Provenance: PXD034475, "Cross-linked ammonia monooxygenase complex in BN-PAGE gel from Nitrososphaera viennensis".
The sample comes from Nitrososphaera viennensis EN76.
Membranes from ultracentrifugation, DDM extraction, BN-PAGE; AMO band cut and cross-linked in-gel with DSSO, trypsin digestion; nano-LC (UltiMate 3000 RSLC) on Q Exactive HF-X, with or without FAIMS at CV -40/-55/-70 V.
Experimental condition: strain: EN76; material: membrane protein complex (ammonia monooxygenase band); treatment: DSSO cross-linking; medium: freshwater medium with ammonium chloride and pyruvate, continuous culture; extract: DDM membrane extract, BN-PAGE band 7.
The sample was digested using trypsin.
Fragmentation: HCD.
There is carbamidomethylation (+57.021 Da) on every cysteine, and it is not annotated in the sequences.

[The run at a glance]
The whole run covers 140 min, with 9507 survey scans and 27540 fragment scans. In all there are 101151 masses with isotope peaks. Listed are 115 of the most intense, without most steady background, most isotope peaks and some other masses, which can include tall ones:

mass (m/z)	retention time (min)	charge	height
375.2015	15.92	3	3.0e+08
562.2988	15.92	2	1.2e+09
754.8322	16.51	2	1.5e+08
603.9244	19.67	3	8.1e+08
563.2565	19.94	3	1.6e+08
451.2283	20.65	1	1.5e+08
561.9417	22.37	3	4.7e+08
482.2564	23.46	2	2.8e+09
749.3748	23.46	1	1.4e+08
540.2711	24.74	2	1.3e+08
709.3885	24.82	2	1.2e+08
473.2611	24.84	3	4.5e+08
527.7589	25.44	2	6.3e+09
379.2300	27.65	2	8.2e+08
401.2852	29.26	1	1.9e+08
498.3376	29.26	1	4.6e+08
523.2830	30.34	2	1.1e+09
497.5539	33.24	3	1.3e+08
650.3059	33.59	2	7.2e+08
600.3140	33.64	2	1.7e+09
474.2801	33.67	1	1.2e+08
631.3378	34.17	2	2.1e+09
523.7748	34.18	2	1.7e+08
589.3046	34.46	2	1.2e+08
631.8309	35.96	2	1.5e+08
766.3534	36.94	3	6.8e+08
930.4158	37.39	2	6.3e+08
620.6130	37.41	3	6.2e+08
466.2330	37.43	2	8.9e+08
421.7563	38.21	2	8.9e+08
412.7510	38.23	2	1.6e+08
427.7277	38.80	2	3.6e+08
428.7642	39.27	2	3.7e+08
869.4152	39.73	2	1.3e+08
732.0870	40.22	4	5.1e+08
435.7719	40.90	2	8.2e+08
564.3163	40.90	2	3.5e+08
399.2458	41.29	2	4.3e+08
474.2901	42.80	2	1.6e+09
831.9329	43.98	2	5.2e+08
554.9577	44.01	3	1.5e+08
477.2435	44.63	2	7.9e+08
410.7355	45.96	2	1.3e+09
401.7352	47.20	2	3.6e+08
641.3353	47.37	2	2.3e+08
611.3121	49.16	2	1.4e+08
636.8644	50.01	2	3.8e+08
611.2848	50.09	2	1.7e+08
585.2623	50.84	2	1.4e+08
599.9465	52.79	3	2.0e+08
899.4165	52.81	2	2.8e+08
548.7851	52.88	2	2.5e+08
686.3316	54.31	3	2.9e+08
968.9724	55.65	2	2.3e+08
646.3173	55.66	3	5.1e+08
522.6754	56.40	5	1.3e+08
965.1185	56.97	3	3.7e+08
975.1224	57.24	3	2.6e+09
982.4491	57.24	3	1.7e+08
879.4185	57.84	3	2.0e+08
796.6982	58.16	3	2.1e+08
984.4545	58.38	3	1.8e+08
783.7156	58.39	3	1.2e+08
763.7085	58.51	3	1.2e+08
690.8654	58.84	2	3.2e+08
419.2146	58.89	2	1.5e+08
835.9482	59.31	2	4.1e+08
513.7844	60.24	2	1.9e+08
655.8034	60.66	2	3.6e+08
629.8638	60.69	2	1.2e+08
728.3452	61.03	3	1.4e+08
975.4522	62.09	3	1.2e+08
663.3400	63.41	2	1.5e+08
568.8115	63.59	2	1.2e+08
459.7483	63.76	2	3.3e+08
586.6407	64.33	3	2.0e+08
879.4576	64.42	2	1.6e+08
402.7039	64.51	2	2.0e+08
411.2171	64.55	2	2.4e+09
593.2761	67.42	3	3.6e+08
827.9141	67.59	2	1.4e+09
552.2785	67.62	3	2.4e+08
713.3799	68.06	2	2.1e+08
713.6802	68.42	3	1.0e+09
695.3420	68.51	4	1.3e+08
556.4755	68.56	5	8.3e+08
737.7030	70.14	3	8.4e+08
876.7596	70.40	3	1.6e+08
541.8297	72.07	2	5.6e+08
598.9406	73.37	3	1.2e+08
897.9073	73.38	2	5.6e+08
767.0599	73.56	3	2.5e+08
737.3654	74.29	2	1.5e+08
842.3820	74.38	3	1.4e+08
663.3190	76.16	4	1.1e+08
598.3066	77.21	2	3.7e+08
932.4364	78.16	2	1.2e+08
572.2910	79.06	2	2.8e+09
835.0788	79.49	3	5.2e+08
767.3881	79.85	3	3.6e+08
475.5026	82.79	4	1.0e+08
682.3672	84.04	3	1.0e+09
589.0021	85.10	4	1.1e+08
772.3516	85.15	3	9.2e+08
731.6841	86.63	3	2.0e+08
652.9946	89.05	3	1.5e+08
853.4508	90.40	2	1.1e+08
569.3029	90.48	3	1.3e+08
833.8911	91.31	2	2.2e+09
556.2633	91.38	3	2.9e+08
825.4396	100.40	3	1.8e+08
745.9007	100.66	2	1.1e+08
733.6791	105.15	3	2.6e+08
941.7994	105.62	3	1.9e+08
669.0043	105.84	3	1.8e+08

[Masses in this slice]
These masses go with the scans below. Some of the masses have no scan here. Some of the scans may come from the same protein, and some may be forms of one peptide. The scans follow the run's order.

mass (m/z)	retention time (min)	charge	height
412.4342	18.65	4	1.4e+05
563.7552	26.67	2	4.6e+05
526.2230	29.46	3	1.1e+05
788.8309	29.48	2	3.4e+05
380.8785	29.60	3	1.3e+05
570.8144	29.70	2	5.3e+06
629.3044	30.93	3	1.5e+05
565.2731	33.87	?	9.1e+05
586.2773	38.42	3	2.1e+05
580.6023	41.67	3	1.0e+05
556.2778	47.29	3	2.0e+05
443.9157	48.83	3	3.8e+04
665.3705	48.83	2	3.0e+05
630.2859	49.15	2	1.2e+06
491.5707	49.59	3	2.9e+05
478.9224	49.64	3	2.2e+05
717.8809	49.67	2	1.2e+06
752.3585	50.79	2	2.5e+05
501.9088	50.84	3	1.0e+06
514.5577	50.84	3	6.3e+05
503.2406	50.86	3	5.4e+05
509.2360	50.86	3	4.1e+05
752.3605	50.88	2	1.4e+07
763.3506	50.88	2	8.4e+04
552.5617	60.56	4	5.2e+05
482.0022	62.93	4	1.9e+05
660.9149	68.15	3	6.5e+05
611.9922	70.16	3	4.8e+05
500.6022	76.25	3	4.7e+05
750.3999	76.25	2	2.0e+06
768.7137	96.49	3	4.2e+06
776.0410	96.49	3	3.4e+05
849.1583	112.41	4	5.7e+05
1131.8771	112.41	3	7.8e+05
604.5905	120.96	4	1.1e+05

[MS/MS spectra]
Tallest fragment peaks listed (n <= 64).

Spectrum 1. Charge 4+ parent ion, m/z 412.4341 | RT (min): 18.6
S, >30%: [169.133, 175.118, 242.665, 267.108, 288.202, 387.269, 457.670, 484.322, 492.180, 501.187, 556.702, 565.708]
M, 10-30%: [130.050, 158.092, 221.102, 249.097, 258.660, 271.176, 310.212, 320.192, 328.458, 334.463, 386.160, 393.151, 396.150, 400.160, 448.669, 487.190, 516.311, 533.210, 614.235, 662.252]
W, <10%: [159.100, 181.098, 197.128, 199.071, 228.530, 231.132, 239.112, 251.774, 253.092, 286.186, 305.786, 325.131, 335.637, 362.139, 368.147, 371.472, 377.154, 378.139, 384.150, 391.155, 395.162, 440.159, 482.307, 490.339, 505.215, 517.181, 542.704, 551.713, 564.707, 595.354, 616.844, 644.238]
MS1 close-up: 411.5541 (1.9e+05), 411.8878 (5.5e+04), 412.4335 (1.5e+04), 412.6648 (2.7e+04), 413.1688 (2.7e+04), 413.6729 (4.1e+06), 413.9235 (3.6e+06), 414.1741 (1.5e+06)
Interpretation: HEYGTMAYSGFDIR, probability 25%; else something else, probability 75%
Explained peaks:
m/z 158.09: y1-NH3
m/z 175.12: y1
m/z 239.11: a2
m/z 249.10: b2-H2O
m/z 267.11: b2
m/z 271.18: y2-NH3
m/z 288.20: y2
m/z 487.19: b4

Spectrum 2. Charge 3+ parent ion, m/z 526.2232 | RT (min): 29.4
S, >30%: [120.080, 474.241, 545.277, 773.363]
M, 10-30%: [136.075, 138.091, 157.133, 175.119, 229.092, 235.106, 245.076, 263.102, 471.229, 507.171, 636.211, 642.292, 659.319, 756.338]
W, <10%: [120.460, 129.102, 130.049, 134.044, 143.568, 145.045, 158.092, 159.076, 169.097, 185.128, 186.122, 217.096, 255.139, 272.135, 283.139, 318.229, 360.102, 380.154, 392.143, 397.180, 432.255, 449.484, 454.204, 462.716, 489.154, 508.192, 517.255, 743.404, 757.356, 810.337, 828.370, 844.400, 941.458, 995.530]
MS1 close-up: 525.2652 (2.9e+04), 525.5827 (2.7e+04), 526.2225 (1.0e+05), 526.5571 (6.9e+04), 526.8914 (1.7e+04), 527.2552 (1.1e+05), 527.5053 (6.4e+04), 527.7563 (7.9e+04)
Interpretation: FDEDEPANNAGQNR, probability 99%
Explained peaks:
m/z 120.08: immonium F
m/z 158.09: y1-NH3
m/z 169.10: PA internal
m/z 175.12: y1
m/z 229.09: NN internal
m/z 235.11: a2
m/z 245.08: DE internal
m/z 263.10: b2
m/z 272.14: y2-NH3
m/z 283.14: PAN internal
m/z 360.10: DED internal
m/z 392.14: b3
m/z 397.18: PANN internal
m/z 462.72: y9-NH3²⁺
m/z 471.23: y9²⁺
m/z 474.24: y4
m/z 507.17: b4
m/z 545.28: y5
m/z 636.21: b5
m/z 642.29: y6-NH3
m/z 659.32: y6
m/z 756.34: y7-NH3
m/z 773.36: y7
m/z 844.40: y8
m/z 941.46: y9

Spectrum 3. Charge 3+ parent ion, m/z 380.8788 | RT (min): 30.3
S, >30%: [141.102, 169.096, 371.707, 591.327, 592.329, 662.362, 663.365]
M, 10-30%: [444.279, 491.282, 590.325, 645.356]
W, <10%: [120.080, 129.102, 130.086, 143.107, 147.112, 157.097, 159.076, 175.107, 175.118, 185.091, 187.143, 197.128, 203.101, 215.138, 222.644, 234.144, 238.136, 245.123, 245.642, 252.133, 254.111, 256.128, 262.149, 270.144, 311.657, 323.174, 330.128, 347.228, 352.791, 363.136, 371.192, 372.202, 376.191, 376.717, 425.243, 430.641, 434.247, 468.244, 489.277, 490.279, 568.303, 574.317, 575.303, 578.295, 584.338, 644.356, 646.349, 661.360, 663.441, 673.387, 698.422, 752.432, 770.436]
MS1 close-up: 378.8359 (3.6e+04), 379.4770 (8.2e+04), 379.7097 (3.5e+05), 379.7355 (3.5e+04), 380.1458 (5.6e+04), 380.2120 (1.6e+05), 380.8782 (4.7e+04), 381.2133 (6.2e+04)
Interpretation: TTAPPAGTPLSK, probability 90%
Explained peaks:
m/z 129.10: y1-H2O
m/z 130.09: y1-NH3
m/z 147.11: y1
m/z 175.11: a2
m/z 185.09: b2-H2O
m/z 203.10: b2
m/z 222.64: y4²⁺
m/z 234.14: y2
m/z 256.13: b3-H2O
m/z 347.23: y3
m/z 371.19: b4
m/z 376.72: y8-H2O²⁺
m/z 425.24: y9-H2O²⁺
m/z 434.25: y9²⁺
m/z 444.28: y4
m/z 468.24: b5
m/z 578.30: b7-H2O
m/z 584.34: y6-H2O
m/z 673.39: y7
m/z 752.43: y8-H2O
m/z 770.44: y8

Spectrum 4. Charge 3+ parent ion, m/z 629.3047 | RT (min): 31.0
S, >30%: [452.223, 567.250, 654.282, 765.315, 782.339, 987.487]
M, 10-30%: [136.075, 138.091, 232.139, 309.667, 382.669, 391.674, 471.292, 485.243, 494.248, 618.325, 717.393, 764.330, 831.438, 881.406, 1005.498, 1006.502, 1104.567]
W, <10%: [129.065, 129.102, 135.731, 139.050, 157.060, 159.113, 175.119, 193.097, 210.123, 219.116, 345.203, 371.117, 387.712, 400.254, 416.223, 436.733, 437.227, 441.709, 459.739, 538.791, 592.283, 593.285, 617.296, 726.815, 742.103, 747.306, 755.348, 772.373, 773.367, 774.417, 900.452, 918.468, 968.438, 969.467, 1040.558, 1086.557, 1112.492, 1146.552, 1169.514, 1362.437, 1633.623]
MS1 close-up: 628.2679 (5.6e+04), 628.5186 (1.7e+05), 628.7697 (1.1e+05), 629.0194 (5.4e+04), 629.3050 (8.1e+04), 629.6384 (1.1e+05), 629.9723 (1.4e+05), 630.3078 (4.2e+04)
Interpretation: KATVAM(ox)VGGSSVQSN(deam)GYGR, probability 99%
Explained peaks:
m/z 136.08: immonium Y
m/z 175.12: y1
m/z 232.14: y2
m/z 309.67: b6²⁺
m/z 382.67: y7-H2O²⁺
m/z 387.71: b8²⁺
m/z 391.67: y7²⁺
m/z 400.25: b4
m/z 416.22: b9²⁺
m/z 452.22: y4
m/z 459.74: b10²⁺
m/z 471.29: b5
m/z 494.25: b11-H2O²⁺
m/z 567.25: y5
m/z 618.33: b6
m/z 654.28: y6
m/z 717.39: b7
m/z 764.33: y7-H2O
m/z 765.32: y7-NH3
m/z 774.42: b8
m/z 782.34: y7
m/z 831.44: b9
m/z 881.41: y8
m/z 900.45: b10-H2O
m/z 918.47: b10
m/z 968.44: y9
m/z 987.49: b11-H2O
m/z 1005.50: b11
m/z 1086.56: b12-H2O
m/z 1104.57: b12
m/z 1112.49: y11
m/z 1169.51: y12

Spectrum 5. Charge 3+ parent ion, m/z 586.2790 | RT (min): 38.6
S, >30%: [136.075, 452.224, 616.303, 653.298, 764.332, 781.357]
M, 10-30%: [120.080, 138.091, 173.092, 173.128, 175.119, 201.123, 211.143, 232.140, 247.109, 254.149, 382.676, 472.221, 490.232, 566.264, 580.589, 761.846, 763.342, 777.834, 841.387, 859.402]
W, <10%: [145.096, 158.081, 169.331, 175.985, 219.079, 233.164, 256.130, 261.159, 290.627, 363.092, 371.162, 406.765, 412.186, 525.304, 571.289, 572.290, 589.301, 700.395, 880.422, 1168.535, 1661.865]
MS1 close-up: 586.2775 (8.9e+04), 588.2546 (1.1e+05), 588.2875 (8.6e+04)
Relative to scan 4, the neutral mass is about 129.08 Da lighter. The peaks in common include that scan's y1, y2 and y4.
Interpretation: ATVAM(ox)VGGSSVQSNGYGR, probability 99%
Explained peaks:
m/z 136.08: immonium Y
m/z 145.10: a2
m/z 173.09: b2
m/z 173.13: TV-CO internal
m/z 175.12: y1
m/z 201.12: TV internal
m/z 219.08: AM(ox) internal
m/z 232.14: y2
m/z 247.11: M(ox)V internal
m/z 254.15: b3-H2O
m/z 452.22: y4
m/z 472.22: b5-H2O
m/z 490.23: b5
m/z 525.30: b6-CH4SO
m/z 566.26: y5
m/z 571.29: b6-H2O
m/z 589.30: b6
m/z 653.30: y6
m/z 763.34: y7-H2O
m/z 764.33: y7-NH3
m/z 781.36: y7
m/z 859.40: b10-H2O
m/z 880.42: y8
m/z 1168.54: y12

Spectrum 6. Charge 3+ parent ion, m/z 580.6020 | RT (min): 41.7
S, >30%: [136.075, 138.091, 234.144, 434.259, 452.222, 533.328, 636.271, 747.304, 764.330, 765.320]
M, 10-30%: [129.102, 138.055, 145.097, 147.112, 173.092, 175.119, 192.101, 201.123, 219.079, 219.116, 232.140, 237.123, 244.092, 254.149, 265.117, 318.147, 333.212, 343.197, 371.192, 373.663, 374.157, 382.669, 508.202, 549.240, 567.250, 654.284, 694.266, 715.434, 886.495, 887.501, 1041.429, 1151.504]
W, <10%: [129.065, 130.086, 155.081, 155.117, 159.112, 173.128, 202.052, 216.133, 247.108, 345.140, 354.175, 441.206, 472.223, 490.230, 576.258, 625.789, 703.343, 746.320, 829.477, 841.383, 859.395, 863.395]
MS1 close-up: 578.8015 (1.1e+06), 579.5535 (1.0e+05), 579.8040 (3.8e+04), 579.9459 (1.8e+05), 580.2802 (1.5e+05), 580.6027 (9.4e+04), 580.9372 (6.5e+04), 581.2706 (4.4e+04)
Compared with scan 5, this peptide measures about 17.03 Da lighter. The peaks in common include scan 5's b2, b5, y1, y2 and y4. Moved by the same mass: scan 5's y5 to 549.24, y6 to 636.27, y7 to 764.33, y8 to 863.40, y12 to 1151.50.
Interpretation: ATVAM(ox)VGGSSVQSN(-nh3)GYGR, probability 75%; else something else, probability 25%
Explained peaks:
m/z 136.08: immonium Y
m/z 145.10: a2
m/z 155.08: b2-H2O
m/z 173.09: b2
m/z 173.13: TV-CO internal
m/z 175.12: y1
m/z 201.12: TV internal
m/z 219.08: AM(ox) internal
m/z 219.12: M(ox)V-CO internal
m/z 232.14: y2
m/z 247.11: M(ox)V internal
m/z 254.15: b3-H2O
m/z 318.15: VAM(ox) internal
m/z 343.20: b4
m/z 373.66: y7-H2O²⁺
m/z 374.16: y7-NH3²⁺
m/z 382.67: y7²⁺
m/z 452.22: y4
m/z 472.22: b5-H2O
m/z 490.23: b5
m/z 549.24: y5
m/z 567.25: y12-H2O²⁺
m/z 576.26: y12²⁺
m/z 625.79: y13²⁺
m/z 636.27: y6
m/z 703.34: b8
m/z 746.32: y7-H2O
m/z 747.30: y7-NH3
m/z 764.33: y7
m/z 859.40: b10-H2O
m/z 863.40: y8
m/z 1151.50: y12

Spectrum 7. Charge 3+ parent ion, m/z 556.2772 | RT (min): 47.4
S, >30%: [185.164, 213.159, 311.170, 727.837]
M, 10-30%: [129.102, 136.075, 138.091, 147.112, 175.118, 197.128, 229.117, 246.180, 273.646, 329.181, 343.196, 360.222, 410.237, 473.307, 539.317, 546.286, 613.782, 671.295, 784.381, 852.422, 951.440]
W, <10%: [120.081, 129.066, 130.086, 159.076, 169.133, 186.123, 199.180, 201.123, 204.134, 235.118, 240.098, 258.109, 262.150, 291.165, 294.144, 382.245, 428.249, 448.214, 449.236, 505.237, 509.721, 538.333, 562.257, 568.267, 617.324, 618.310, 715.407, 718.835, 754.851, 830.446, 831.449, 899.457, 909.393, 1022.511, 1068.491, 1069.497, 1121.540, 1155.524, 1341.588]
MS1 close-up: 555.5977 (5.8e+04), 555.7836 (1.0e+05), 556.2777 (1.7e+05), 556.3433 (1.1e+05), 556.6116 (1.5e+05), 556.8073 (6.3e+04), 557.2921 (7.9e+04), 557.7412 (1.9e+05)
Interpretation: VILDASSEGGVAPGTSGK + a sodium ion in place of a proton (+21.982 Da) (site open), probability 90%
Explained peaks:
m/z 129.10: y1-H2O
m/z 130.09: y1-NH3
m/z 147.11: y1
m/z 159.08: AS internal
m/z 185.16: a2
m/z 186.12: y2-H2O
m/z 201.12: LD-CO internal
m/z 204.13: y2
m/z 213.16: b2
m/z 229.12: LD internal
m/z 273.65: y6²⁺
m/z 291.17: y3
m/z 449.24: y5
m/z 546.29: y6
m/z 613.78: y14²⁺
m/z 617.32: y7
m/z 671.30: y15²⁺
m/z 718.84: y16-H2O²⁺
m/z 727.84: y16²⁺
m/z 784.38: y17²⁺
m/z 951.44: b10
m/z 1068.49: y12
m/z 1069.50: y12 isotope
m/z 1121.54: b12
m/z 1155.52: y13
m/z 1341.59: y15

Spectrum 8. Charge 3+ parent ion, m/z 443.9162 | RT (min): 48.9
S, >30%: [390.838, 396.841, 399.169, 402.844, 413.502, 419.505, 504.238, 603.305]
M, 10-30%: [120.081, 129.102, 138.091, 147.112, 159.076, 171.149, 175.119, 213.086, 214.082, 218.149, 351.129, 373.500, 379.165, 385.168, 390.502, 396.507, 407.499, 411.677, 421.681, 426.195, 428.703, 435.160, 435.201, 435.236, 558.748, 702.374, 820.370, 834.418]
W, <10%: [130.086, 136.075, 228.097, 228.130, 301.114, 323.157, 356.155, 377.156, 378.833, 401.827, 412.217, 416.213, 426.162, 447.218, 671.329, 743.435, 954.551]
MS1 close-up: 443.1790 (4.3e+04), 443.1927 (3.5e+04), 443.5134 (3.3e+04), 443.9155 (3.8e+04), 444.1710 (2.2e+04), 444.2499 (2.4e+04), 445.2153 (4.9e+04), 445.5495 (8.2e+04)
Interpretation: VGTSALVVVGNDAK, probability 99%
Explained peaks:
m/z 129.10: a2
m/z 130.09: y1-NH3
m/z 147.11: y1
m/z 218.15: y2
m/z 416.21: b5
m/z 447.22: y4
m/z 504.24: y5
m/z 603.31: y6
m/z 702.37: y7

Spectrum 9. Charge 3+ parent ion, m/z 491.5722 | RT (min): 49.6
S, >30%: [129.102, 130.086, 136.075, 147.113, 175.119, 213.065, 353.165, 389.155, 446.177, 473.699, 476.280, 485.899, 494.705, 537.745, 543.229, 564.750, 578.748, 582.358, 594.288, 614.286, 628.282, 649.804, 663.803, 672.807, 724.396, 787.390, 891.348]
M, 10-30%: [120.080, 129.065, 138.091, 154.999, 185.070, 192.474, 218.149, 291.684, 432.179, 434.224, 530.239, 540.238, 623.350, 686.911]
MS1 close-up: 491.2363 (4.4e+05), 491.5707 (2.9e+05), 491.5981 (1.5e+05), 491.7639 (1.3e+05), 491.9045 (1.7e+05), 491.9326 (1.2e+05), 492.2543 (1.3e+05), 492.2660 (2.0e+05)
Interpretation: GDIIGPADNPPAVAK + a calcium ion in place of two protons (+37.947 Da) (site open), probability 40%; else something else, probability 60%
Explained peaks:
m/z 129.10: y1-H2O
m/z 130.09: y1-NH3
m/z 147.11: y1
m/z 218.15: y2
m/z 291.68: y6²⁺
m/z 434.22: y13³⁺
m/z 485.90: precursor-NH3³⁺
m/z 537.75: y11²⁺
m/z 582.36: y6
m/z 594.29: y12²⁺
m/z 891.35: b9

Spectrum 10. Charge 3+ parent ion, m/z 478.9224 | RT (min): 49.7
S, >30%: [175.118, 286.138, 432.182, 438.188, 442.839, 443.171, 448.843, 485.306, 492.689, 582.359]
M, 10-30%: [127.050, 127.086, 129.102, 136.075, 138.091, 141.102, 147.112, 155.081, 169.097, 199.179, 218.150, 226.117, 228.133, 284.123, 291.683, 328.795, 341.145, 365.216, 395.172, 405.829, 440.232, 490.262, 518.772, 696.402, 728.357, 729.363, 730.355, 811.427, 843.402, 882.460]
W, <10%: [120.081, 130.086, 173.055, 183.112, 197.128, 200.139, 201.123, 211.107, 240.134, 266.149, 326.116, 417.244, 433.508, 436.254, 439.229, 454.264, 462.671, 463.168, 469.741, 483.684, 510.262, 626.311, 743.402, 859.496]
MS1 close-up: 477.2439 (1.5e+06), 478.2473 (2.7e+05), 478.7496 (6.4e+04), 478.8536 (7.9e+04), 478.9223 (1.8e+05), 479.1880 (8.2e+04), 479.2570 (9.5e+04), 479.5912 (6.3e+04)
Interpretation: GDIIGPADNPPAVAK, probability 99%
Explained peaks:
m/z 129.10: y1-H2O
m/z 130.09: y1-NH3
m/z 147.11: y1
m/z 173.06: b2
m/z 200.14: y2-H2O
m/z 201.12: y2-NH3
m/z 218.15: y2
m/z 226.12: GPA internal
m/z 266.15: PPA internal
m/z 284.12: PAD internal
m/z 286.14: b3
m/z 291.68: y6²⁺
m/z 341.15: GPAD internal
m/z 365.22: PPAV internal
m/z 436.25: PPAVA internal
m/z 485.31: y5
m/z 490.26: y10²⁺
m/z 510.26: y11-NH3²⁺
m/z 518.77: y11²⁺
m/z 582.36: y6
m/z 696.40: y7
m/z 811.43: y8
m/z 882.46: y9

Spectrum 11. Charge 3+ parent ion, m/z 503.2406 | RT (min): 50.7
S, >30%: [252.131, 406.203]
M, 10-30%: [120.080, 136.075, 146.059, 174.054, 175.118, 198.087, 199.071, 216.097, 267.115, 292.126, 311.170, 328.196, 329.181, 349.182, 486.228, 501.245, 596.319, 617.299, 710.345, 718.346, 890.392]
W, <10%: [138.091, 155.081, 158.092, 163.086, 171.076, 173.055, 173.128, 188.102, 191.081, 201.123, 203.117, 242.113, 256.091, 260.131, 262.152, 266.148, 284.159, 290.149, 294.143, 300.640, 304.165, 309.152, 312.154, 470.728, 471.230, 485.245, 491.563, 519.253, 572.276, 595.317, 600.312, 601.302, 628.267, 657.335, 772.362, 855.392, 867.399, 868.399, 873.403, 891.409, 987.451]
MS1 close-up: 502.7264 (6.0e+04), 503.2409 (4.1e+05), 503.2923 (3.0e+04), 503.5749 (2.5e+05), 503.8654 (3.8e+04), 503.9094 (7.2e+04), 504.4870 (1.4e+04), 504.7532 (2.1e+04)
Interpretation: QSIW(kyn)VGDTNPGSSR, probability 90%
Explained peaks:
m/z 155.08: PG internal
m/z 158.09: y1-NH3
m/z 173.06: GD internal
m/z 173.13: SI-CO internal
m/z 175.12: y1
m/z 188.10: a2
m/z 198.09: b2-H2O
m/z 199.07: b2-NH3
m/z 201.12: SI internal
m/z 216.10: b2
m/z 242.11: PGS internal
m/z 252.13: y5²⁺
m/z 262.15: y2
m/z 290.15: W(kyn)V internal
m/z 300.64: y6-NH3²⁺
m/z 304.17: IW(kyn) internal
m/z 309.15: y6²⁺
m/z 311.17: b3-H2O
m/z 312.15: b3-NH3
m/z 329.18: b3
m/z 349.18: y3
m/z 406.20: y4
m/z 485.25: y5-H2O
m/z 486.23: y5-NH3
m/z 501.25: b4-H2O
m/z 519.25: b4
m/z 600.31: b5-H2O
m/z 617.30: y6
m/z 657.34: b6-H2O
m/z 718.35: y7
m/z 772.36: b7-H2O
m/z 873.40: b8-H2O
m/z 890.39: y9
m/z 891.41: b8
m/z 987.45: b9-H2O

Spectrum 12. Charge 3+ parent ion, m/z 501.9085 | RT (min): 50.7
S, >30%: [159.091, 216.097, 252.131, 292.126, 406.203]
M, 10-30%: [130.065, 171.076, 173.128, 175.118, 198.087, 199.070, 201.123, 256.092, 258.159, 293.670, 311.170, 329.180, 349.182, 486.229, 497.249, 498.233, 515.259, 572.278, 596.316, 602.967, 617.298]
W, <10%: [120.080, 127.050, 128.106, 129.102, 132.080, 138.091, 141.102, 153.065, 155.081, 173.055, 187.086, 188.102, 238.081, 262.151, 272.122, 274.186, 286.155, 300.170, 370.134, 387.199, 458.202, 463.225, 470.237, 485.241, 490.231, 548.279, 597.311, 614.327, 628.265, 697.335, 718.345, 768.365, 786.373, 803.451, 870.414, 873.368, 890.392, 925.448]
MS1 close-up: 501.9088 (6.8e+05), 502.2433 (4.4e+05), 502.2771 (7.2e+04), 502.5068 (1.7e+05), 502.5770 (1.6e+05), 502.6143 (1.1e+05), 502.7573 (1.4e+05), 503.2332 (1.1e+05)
Relative to scan 11, the neutral mass is about 4.00 Da lighter. Recurring here: that scan's y1, y2, y3, y4, y5²⁺, y6, y7 and y9. Moved by the same mass: that scan's b4 to 515.26.
Interpretation: QSIWVGDTNPGSSR, probability 99%
Explained peaks:
m/z 155.08: PG internal
m/z 159.09: immonium W
m/z 173.06: GD internal
m/z 173.13: SI-CO internal
m/z 175.12: y1
m/z 188.10: a2
m/z 198.09: b2-H2O
m/z 199.07: b2-NH3
m/z 201.12: SI internal
m/z 216.10: b2
m/z 252.13: y5²⁺
m/z 258.16: WV-CO internal
m/z 262.15: y2
m/z 272.12: VGD internal
m/z 286.16: WV internal
m/z 300.17: IW internal
m/z 311.17: b3-H2O
m/z 329.18: b3
m/z 349.18: y3
m/z 387.20: SIW internal
m/z 406.20: y4
m/z 458.20: WVGD internal
m/z 485.24: y5-H2O
m/z 486.23: y5-NH3
m/z 497.25: b4-H2O
m/z 498.23: b4-NH3
m/z 515.26: b4
m/z 596.32: b5-H2O
m/z 614.33: b5
m/z 617.30: y6
m/z 718.35: y7
m/z 768.37: b7-H2O
m/z 786.37: b7
m/z 873.37: y9-NH3
m/z 890.39: y9

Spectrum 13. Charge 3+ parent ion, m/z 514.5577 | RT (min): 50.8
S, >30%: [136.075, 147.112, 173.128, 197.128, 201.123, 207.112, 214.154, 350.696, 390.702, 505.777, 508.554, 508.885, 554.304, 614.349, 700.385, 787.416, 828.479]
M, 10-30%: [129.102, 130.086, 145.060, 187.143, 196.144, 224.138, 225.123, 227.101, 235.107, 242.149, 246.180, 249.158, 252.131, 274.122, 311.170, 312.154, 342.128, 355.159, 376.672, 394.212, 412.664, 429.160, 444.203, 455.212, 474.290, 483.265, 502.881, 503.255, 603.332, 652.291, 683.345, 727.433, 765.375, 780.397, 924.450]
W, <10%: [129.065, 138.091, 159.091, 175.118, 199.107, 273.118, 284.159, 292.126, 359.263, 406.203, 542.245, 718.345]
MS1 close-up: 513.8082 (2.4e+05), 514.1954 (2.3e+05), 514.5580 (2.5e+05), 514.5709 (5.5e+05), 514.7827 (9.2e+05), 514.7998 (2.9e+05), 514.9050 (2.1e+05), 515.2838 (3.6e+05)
Interpretation: QSIWVGDTNPGSSR, carrying a calcium ion in place of two protons (+37.947 Da) at an undetermined site, probability 35%; else something else, probability 65%
Explained peaks:
m/z 159.09: immonium W
m/z 175.12: y1
m/z 252.13: y5²⁺
m/z 311.17: b3-H2O
m/z 312.15: b3-NH3
m/z 406.20: y4
m/z 503.26: y5
m/z 508.55: precursor-H2O³⁺
m/z 508.89: precursor-NH3³⁺
m/z 718.35: y7

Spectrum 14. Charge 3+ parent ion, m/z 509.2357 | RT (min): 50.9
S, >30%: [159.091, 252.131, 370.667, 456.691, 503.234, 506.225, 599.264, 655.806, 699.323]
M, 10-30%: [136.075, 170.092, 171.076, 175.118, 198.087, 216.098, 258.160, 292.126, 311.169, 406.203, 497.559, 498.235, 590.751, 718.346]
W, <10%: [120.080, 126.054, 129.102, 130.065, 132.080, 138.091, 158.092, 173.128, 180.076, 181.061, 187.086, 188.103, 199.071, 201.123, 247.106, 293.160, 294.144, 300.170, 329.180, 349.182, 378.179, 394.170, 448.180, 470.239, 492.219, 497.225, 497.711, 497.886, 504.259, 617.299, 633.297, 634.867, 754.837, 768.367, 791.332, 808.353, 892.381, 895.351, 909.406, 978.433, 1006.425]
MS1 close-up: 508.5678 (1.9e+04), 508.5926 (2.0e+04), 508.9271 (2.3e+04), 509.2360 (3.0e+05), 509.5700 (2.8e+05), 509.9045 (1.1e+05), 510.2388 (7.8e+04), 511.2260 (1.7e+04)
Against scan 12, this peptide measures about 21.98 Da heavier. Shared peaks include that scan's b2, b3, y1, y3, y4, y5²⁺, y6 and y7. Moved by the same mass: scan 12's b7 to 808.35.
Interpretation: QSIWVGDTNPGSSR, carrying a sodium ion in place of a proton (+21.982 Da) at an undetermined site, probability 90%
Explained peaks:
m/z 158.09: y1-NH3
m/z 159.09: immonium W
m/z 173.13: SI-CO internal
m/z 175.12: y1
m/z 188.10: a2
m/z 198.09: b2-H2O
m/z 199.07: b2-NH3
m/z 201.12: SI internal
m/z 216.10: b2
m/z 252.13: y5²⁺
m/z 300.17: IW internal
m/z 311.17: b3-H2O
m/z 329.18: b3
m/z 349.18: y3
m/z 406.20: y4
m/z 448.18: y9-NH3²⁺
m/z 456.69: y9²⁺
m/z 497.71: y10-NH3²⁺
m/z 498.24: b4-NH3
m/z 503.23: precursor-H2O³⁺
m/z 506.23: y10²⁺
m/z 590.75: y11-NH3²⁺
m/z 599.26: y11²⁺
m/z 617.30: y6
m/z 655.81: y12²⁺
m/z 699.32: y13²⁺
m/z 718.35: y7
m/z 791.33: b7-NH3
m/z 808.35: b7
m/z 892.38: b8-NH3
m/z 895.35: y9-NH3
m/z 909.41: b8
m/z 1006.43: b9-NH3

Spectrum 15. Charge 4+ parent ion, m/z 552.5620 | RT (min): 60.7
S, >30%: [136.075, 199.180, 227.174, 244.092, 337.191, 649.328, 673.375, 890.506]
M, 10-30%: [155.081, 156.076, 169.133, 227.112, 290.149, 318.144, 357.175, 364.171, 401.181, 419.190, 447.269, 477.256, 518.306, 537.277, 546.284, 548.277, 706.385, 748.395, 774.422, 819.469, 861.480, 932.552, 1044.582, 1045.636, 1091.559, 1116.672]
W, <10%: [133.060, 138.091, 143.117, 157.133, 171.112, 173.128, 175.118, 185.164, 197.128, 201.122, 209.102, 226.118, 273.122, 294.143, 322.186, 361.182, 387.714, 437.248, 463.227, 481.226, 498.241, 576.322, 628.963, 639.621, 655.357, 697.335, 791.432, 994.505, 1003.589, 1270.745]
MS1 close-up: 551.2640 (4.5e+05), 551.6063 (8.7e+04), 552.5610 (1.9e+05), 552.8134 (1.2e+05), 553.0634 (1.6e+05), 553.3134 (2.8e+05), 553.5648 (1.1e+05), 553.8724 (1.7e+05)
Interpretation: IIVISHPTAIAPGYTPVLHAH, probability 99%
Explained peaks:
m/z 136.08: immonium Y
m/z 155.08: PG internal
m/z 156.08: y1
m/z 169.13: PV-CO internal
m/z 173.13: IS-CO internal
m/z 197.13: PV internal
m/z 199.18: a2
m/z 201.12: IS internal
m/z 209.10: y2-H2O
m/z 226.12: APG internal
m/z 227.11: y2
m/z 227.17: b2
m/z 318.14: PGY internal
m/z 322.19: LHA internal
m/z 337.19: y6²⁺
m/z 364.17: y3
m/z 387.71: y7²⁺
m/z 419.19: PGYT internal
m/z 437.25: VISH internal
m/z 447.27: PVLH internal
m/z 477.26: y4
m/z 518.31: PVLHA internal
m/z 537.28: y10-H2O²⁺
m/z 546.28: y10²⁺
m/z 576.32: y5
m/z 673.38: y6
m/z 774.42: y7
m/z 932.55: b9
m/z 994.51: y9
m/z 1045.64: b10
m/z 1091.56: y10
m/z 1116.67: b11
m/z 1270.75: b13

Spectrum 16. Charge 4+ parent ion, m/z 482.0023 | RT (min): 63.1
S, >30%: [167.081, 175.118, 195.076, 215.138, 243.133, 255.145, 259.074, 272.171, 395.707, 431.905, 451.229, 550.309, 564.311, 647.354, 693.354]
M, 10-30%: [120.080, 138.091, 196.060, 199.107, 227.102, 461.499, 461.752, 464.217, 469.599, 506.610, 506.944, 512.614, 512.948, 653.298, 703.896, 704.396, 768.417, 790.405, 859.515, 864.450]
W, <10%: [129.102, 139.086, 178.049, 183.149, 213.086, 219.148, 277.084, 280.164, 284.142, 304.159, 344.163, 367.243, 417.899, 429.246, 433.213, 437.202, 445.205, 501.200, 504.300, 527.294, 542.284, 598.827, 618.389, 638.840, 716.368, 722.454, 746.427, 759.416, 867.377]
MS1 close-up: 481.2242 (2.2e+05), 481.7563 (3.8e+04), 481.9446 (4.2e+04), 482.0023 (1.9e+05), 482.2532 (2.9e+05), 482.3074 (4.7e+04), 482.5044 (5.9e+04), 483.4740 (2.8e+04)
Interpretation: EM(ox)IELPLRHPEIFER, probability 99%
Explained peaks:
m/z 120.08: immonium F
m/z 175.12: y1
m/z 199.11: PE-CO internal
m/z 213.09: b2-CH4SO
m/z 215.14: IE-CO internal
m/z 227.10: PE internal
m/z 243.13: IE internal
m/z 259.07: b2-H2O
m/z 277.08: b2
m/z 304.16: y2
m/z 367.24: PLR internal
m/z 395.71: y6²⁺
m/z 431.91: y10³⁺
m/z 433.21: y3-H2O
m/z 451.23: y3
m/z 469.60: y11³⁺
m/z 501.20: b4-H2O
m/z 504.30: PLRH internal
m/z 512.61: y12³⁺
m/z 512.95: y12³⁺ isotope
m/z 542.28: y8²⁺
m/z 550.31: y13³⁺
m/z 564.31: y4
m/z 598.83: y9²⁺
m/z 638.84: y10-NH3²⁺
m/z 647.35: y10²⁺
m/z 693.35: y5
m/z 703.90: y11²⁺
m/z 704.40: y11²⁺ isotope
m/z 759.42: y12-H2O²⁺
m/z 768.42: y12²⁺
m/z 790.41: y6

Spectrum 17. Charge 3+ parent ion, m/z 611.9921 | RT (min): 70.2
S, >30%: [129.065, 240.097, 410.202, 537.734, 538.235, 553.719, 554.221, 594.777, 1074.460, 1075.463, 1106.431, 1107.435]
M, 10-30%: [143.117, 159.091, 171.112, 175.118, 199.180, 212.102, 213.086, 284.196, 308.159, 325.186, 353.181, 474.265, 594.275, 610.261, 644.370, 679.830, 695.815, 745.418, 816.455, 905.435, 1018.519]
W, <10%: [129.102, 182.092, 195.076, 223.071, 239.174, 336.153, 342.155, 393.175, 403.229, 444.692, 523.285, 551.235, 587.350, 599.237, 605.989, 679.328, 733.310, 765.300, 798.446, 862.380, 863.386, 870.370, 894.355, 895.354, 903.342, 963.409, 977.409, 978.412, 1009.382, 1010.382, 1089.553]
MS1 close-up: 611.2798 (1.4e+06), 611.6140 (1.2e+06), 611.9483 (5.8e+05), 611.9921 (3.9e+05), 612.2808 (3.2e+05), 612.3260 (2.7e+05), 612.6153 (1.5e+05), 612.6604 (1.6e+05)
Interpretation: KFQLSEN(deam)GIATGLAIDR, probability 75%; else KFQ(deam)LSENGIATGLAIDR, probability 5%; else something else, probability 20%
The site of the modification is ambiguous.
Explained peaks (best match):
m/z 175.12: y1
m/z 403.23: y3
m/z 474.27: y4
m/z 587.35: y5
m/z 605.99: precursor-H2O³⁺
m/z 644.37: y6
m/z 745.42: y7
m/z 798.45: y8-H2O
m/z 816.46: y8
m/z 905.44: b8
m/z 1018.52: b9
m/z 1089.55: b10

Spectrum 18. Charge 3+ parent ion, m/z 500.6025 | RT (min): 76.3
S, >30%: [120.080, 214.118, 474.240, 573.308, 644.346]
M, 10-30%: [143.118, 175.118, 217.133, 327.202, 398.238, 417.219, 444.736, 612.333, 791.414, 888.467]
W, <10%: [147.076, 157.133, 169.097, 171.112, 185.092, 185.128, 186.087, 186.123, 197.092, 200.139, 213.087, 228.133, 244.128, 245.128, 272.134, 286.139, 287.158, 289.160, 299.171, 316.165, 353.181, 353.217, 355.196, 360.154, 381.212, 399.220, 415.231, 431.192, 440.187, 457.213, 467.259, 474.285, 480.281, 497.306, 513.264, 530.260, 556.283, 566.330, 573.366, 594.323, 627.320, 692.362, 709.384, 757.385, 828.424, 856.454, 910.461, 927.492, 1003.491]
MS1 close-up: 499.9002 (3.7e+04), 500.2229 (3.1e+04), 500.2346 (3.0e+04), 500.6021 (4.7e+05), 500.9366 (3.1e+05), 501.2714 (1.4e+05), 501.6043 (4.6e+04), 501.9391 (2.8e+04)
Interpretation: VNLAVDPFAVGQNR, probability 99%
Explained peaks:
m/z 120.08: immonium F
m/z 143.12: AV-CO internal
m/z 157.13: LA-CO internal
m/z 171.11: AV internal
m/z 175.12: y1
m/z 185.09: DP-CO internal
m/z 185.13: LA internal
m/z 186.09: GQ internal
m/z 186.12: a2
m/z 197.09: b2-NH3
m/z 200.14: NL-CO internal
m/z 213.09: DP internal
m/z 214.12: b2
m/z 217.13: PF-CO internal
m/z 228.13: NL internal
m/z 245.13: PF internal
m/z 272.13: y2-NH3
m/z 286.14: AVD internal
m/z 287.16: y5²⁺
m/z 289.16: y2
m/z 299.17: NLA internal
m/z 316.17: PFA internal
m/z 327.20: b3
m/z 360.15: DPF internal
m/z 381.21: b4-NH3
m/z 398.24: b4
m/z 399.22: LAVD internal
m/z 415.23: PFAV internal
m/z 417.22: y3
m/z 431.19: DPFA internal
m/z 444.74: y8²⁺
m/z 457.21: y4-NH3
m/z 474.24: y4
m/z 480.28: b5-NH3
m/z 497.31: b5
m/z 556.28: y5-NH3
m/z 573.31: y5
m/z 594.32: b6-H2O
m/z 612.33: b6
m/z 627.32: y6-NH3
m/z 644.35: y6
m/z 692.36: b7-NH3
m/z 709.38: b7
m/z 791.41: y7
m/z 856.45: b8
m/z 888.47: y8
m/z 910.46: b9-NH3
m/z 927.49: b9
m/z 1003.49: y9

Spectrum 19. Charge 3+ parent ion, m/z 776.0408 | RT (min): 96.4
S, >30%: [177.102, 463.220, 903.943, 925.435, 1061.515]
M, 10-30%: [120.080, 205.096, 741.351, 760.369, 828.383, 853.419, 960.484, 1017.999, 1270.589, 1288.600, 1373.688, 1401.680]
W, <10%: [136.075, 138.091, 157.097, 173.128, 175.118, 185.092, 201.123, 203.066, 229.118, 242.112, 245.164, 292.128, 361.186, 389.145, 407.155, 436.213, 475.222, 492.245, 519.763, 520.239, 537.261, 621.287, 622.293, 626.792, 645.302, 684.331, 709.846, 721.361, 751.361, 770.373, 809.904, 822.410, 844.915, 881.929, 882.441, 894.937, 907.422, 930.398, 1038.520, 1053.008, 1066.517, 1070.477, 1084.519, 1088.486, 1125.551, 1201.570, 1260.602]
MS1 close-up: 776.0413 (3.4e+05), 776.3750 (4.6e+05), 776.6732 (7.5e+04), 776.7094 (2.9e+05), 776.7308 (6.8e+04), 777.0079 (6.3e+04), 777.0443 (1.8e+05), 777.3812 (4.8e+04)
Interpretation: not identified

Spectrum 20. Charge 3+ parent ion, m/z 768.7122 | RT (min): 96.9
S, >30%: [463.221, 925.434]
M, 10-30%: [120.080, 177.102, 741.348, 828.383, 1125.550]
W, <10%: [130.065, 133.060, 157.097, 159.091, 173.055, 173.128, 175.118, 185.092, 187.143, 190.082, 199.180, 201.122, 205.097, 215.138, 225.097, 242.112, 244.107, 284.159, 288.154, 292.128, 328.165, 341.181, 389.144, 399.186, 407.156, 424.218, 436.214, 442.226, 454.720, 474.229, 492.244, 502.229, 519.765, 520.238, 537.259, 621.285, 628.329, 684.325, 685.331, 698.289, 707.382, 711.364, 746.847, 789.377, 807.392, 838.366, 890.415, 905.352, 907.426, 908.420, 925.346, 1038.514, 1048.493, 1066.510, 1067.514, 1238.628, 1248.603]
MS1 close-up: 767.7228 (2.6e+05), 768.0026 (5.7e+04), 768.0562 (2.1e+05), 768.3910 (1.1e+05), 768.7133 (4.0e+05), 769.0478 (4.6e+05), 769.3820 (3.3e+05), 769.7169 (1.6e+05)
Interpretation: GFSDITSVTGTLSLPSGFTSSSR, probability 99%
Explained peaks:
m/z 120.08: immonium F
m/z 157.10: PS-CO internal
m/z 173.13: VT-CO internal
m/z 175.12: y1
m/z 177.10: a2
m/z 185.09: PS internal
m/z 187.14: IT-CO internal
m/z 201.12: VT internal
m/z 205.10: b2
m/z 215.14: IT internal
m/z 242.11: PSG internal
m/z 288.15: TSV internal
m/z 292.13: b3
m/z 389.14: b4-H2O
m/z 407.16: b4
m/z 436.21: y4
m/z 463.22: y9²⁺
m/z 492.24: a5
m/z 502.23: b5-H2O
m/z 519.77: y10²⁺
m/z 520.24: b5
m/z 537.26: y5
m/z 621.29: b6
m/z 684.33: y6
m/z 741.35: y7
m/z 789.38: b8-H2O
m/z 807.39: b8
m/z 828.38: y8
m/z 890.42: b9-H2O
m/z 907.43: y9-H2O
m/z 925.43: y9
m/z 1038.51: y10
m/z 1048.49: b11-H2O
m/z 1066.51: b11
m/z 1067.51: b11 isotope
m/z 1125.55: y11
m/z 1238.63: y12
m/z 1248.60: b13-H2O

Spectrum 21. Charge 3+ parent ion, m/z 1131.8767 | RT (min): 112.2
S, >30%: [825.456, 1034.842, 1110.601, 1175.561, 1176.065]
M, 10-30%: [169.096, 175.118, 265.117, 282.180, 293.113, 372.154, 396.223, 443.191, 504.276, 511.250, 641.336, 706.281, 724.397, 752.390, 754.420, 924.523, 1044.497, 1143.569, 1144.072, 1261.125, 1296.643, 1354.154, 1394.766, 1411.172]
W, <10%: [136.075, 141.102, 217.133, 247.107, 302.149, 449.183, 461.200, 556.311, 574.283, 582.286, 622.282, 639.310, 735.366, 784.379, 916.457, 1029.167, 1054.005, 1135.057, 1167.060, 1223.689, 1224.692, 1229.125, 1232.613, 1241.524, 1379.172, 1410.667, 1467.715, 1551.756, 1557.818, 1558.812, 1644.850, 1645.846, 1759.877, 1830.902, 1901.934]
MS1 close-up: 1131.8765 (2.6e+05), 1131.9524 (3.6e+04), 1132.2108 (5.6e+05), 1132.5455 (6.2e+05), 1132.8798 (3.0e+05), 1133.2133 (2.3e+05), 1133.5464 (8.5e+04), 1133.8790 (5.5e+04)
Interpretation: EYPALNDAGLPFGM(ox)AADSYGNIWVALHTIDR, probability 99%
Explained peaks:
m/z 136.08: immonium Y
m/z 175.12: y1
m/z 265.12: a2
m/z 282.18: PAL internal
m/z 293.11: b2
m/z 302.15: PFG internal
m/z 372.15: b3-H2O
m/z 396.22: PALN internal
m/z 443.19: b4-H2O
m/z 449.18: PFGM(ox) internal
m/z 461.20: b4
m/z 504.28: y4
m/z 511.25: PALND internal
m/z 574.28: b5
m/z 582.29: PALNDA internal
m/z 641.34: y5
m/z 754.42: y6
m/z 825.46: y7
m/z 924.52: y8
m/z 1044.50: b10
m/z 1110.60: y9
m/z 1143.57: y21-CH4SO²⁺
m/z 1144.07: y21-CH4SO²⁺ isotope
m/z 1167.06: y21-NH3²⁺
m/z 1175.56: y21²⁺
m/z 1176.07: y21²⁺ isotope
m/z 1223.69: y10
m/z 1224.69: y10 isotope
m/z 1394.77: y12
m/z 1410.67: y26²⁺
m/z 1557.82: y13
m/z 1558.81: y13 isotope
m/z 1644.85: y14
m/z 1645.85: y14 isotope
m/z 1759.88: y15
m/z 1830.90: y16
m/z 1901.93: y17

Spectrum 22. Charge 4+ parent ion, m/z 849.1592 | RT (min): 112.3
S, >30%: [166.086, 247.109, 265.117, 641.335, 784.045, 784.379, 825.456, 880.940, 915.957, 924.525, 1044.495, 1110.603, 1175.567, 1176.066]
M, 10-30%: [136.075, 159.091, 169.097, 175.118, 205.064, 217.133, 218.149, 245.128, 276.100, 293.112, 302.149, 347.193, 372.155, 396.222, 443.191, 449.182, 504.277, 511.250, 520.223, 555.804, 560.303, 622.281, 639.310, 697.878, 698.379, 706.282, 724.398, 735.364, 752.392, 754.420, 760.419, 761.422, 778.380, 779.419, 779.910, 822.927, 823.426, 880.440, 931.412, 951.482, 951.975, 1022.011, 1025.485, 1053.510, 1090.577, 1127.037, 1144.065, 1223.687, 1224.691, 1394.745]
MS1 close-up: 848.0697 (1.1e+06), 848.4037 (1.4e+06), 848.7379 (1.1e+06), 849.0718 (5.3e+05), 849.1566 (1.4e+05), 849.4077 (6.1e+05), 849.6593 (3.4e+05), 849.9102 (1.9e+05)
The same neutral mass as scan 21, in a different charge state and at about the same time. Shared peaks include that scan's y5, y6, y7, y8, y9, y10, y12 and y21²⁺.
Interpretation: EYPALNDAGLPFGM(ox)AADSYGNIWVALHTIDR, probability 99%
Explained peaks:
m/z 136.08: immonium Y
m/z 159.09: immonium W
m/z 169.10: PA internal
m/z 175.12: y1
m/z 205.06: GM(ox) internal
m/z 217.13: PF-CO internal
m/z 245.13: PF internal
m/z 265.12: a2
m/z 276.10: GM(ox)A internal
m/z 293.11: b2
m/z 302.15: PFG internal
m/z 372.16: b3-H2O
m/z 396.22: PALN internal
m/z 443.19: b4-H2O
m/z 449.18: PFGM(ox) internal
m/z 504.28: y4
m/z 511.25: PALND internal
m/z 520.22: PFGM(ox)A internal
m/z 555.80: y9²⁺
m/z 641.34: y5
m/z 697.88: y12²⁺
m/z 698.38: y12²⁺ isotope
m/z 754.42: y6
m/z 784.05: y21³⁺
m/z 784.38: y21³⁺ isotope
m/z 822.93: y14²⁺
m/z 823.43: y14²⁺ isotope
m/z 825.46: y7
m/z 880.44: y15²⁺
m/z 880.94: y15²⁺ isotope
m/z 915.96: y16²⁺
m/z 924.53: y8
m/z 931.41: b9
m/z 951.48: y17²⁺
m/z 951.98: y17²⁺ isotope
m/z 1044.50: b10
m/z 1053.51: y19²⁺
m/z 1110.60: y9
m/z 1127.04: y20²⁺
m/z 1175.57: y21²⁺
m/z 1176.07: y21²⁺ isotope
m/z 1223.69: y10
m/z 1224.69: y10 isotope
m/z 1394.75: y12

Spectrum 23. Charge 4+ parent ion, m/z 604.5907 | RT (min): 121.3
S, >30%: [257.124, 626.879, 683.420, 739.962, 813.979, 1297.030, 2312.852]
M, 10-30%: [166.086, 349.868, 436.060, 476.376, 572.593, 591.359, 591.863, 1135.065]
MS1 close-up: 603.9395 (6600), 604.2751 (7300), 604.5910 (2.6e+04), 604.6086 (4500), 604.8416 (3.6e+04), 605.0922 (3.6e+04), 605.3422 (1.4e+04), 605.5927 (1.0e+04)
Interpretation: M(ox)IESSILM(ox)IIAVFVYRKLTR, probability 60%; else something else, probability 40%
Explained peaks:
m/z 591.36: y9²⁺
m/z 591.86: y9²⁺ isotope
m/z 626.88: y10²⁺
m/z 683.42: y11²⁺
m/z 739.96: y12²⁺

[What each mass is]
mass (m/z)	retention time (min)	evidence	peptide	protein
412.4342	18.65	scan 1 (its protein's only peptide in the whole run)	HEYGTMAYSGFDIR (only a guess)	Uncharacterized protein (A0A060HRA6), if the peptide is right (rests on one peptide)
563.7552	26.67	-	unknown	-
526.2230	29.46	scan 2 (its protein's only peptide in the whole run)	FDEDEPANNAGQNR	Uncharacterized protein (A0A060HNE0) (rests on one peptide)
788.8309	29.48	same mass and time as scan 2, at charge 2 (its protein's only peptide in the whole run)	FDEDEPANNAGQNR	Uncharacterized protein (A0A060HNE0) (rests on one peptide)
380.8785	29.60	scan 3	TTAPPAGTPLSK	CARDB domain-containing protein (A0A060HUM0)
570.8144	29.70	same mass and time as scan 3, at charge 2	TTAPPAGTPLSK	CARDB domain-containing protein (A0A060HUM0)
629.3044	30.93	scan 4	KATVAM(ox)VGGSSVQSN(deam)GYGR	Copper resistance protein CopC/CopD (A0A060HR63)
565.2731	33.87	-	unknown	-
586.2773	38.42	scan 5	ATVAM(ox)VGGSSVQSNGYGR	Copper resistance protein CopC/CopD (A0A060HR63)
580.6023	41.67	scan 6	ATVAM(ox)VGGSSVQSN(-nh3)GYGR (uncertain)	Copper resistance protein CopC/CopD (A0A060HR63), if the peptide is right
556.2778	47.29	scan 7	VILDASSEGGVAPGTSGK + a sodium ion in place of a proton (+21.982 Da) (site open)	CARDB domain-containing protein (A0A060HUM0)
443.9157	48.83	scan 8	VGTSALVVVGNDAK	rpl4p
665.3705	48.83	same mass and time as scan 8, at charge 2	VGTSALVVVGNDAK	rpl4p
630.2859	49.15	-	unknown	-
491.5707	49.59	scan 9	GDIIGPADNPPAVAK with a calcium ion in place of two protons (+37.947 Da); the site is not settled (only a guess)	ef1a, if the peptide is right
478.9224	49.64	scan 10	GDIIGPADNPPAVAK	ef1a
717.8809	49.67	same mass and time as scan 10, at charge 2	GDIIGPADNPPAVAK	ef1a
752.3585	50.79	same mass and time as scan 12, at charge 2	QSIWVGDTNPGSSR	Copper resistance protein CopC/CopD (A0A060HR63)
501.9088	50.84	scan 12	QSIWVGDTNPGSSR	Copper resistance protein CopC/CopD (A0A060HR63)
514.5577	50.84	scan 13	QSIWVGDTNPGSSR plus a calcium ion in place of two protons (+37.947 Da), site not determined (only a guess)	Copper resistance protein CopC/CopD (A0A060HR63), if the peptide is right
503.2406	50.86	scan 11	QSIW(kyn)VGDTNPGSSR	Copper resistance protein CopC/CopD (A0A060HR63)
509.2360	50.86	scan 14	QSIWVGDTNPGSSR + a sodium ion in place of a proton (+21.982 Da) (site open)	Copper resistance protein CopC/CopD (A0A060HR63)
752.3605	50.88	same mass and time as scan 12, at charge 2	QSIWVGDTNPGSSR	Copper resistance protein CopC/CopD (A0A060HR63)
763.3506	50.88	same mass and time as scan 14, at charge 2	QSIWVGDTNPGSSR, carrying a sodium ion in place of a proton (+21.982 Da) at an undetermined site	Copper resistance protein CopC/CopD (A0A060HR63)
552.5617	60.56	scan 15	IIVISHPTAIAPGYTPVLHAH	ef1a
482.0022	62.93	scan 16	EM(ox)IELPLRHPEIFER	cdc48-5
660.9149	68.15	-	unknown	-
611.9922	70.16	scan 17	KFQLSEN(deam)GIATGLAIDR (uncertain)	Copper resistance protein CopC/CopD (A0A060HR63), if the peptide is right
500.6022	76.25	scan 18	VNLAVDPFAVGQNR	Copper resistance protein CopC/CopD (A0A060HR63)
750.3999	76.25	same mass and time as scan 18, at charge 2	VNLAVDPFAVGQNR	Copper resistance protein CopC/CopD (A0A060HR63)
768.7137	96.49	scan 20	GFSDITSVTGTLSLPSGFTSSSR	CARDB domain-containing protein (A0A060HUM0)
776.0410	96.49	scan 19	unknown	-
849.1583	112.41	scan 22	EYPALNDAGLPFGM(ox)AADSYGNIWVALHTIDR	Copper resistance protein CopC/CopD (A0A060HR63)
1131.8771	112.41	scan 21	EYPALNDAGLPFGM(ox)AADSYGNIWVALHTIDR	Copper resistance protein CopC/CopD (A0A060HR63)
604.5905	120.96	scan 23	M(ox)IESSILM(ox)IIAVFVYRKLTR (uncertain)	Copper resistance protein CopC/CopD (A0A060HR63), if the peptide is right

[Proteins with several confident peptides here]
- Scans 3, 7 and 20: 3 peptides of CARDB domain-containing protein (NVIE_028570, A0A060HUM0). These scans cover residues 54-65, 85-107 and 174-191 of its 599 residues.
- Scans 4, 5, 11, 12, 14, 18, 21 and 22: 5 peptides of Copper resistance protein CopC/CopD (NVIE_014310, A0A060HR63). These scans cover residues 418-436, 506-519, 630-643 and 839-869 of its 988 residues. Scans 6, 13, 17 and 23 may belong here too.
- Scans 10 and 15: 2 peptides of Elongation factor 1-alpha (ef1a, A0A060HQ54). These scans cover residues 311-325 and 331-351 of its 437 residues. Scan 9 may belong here too.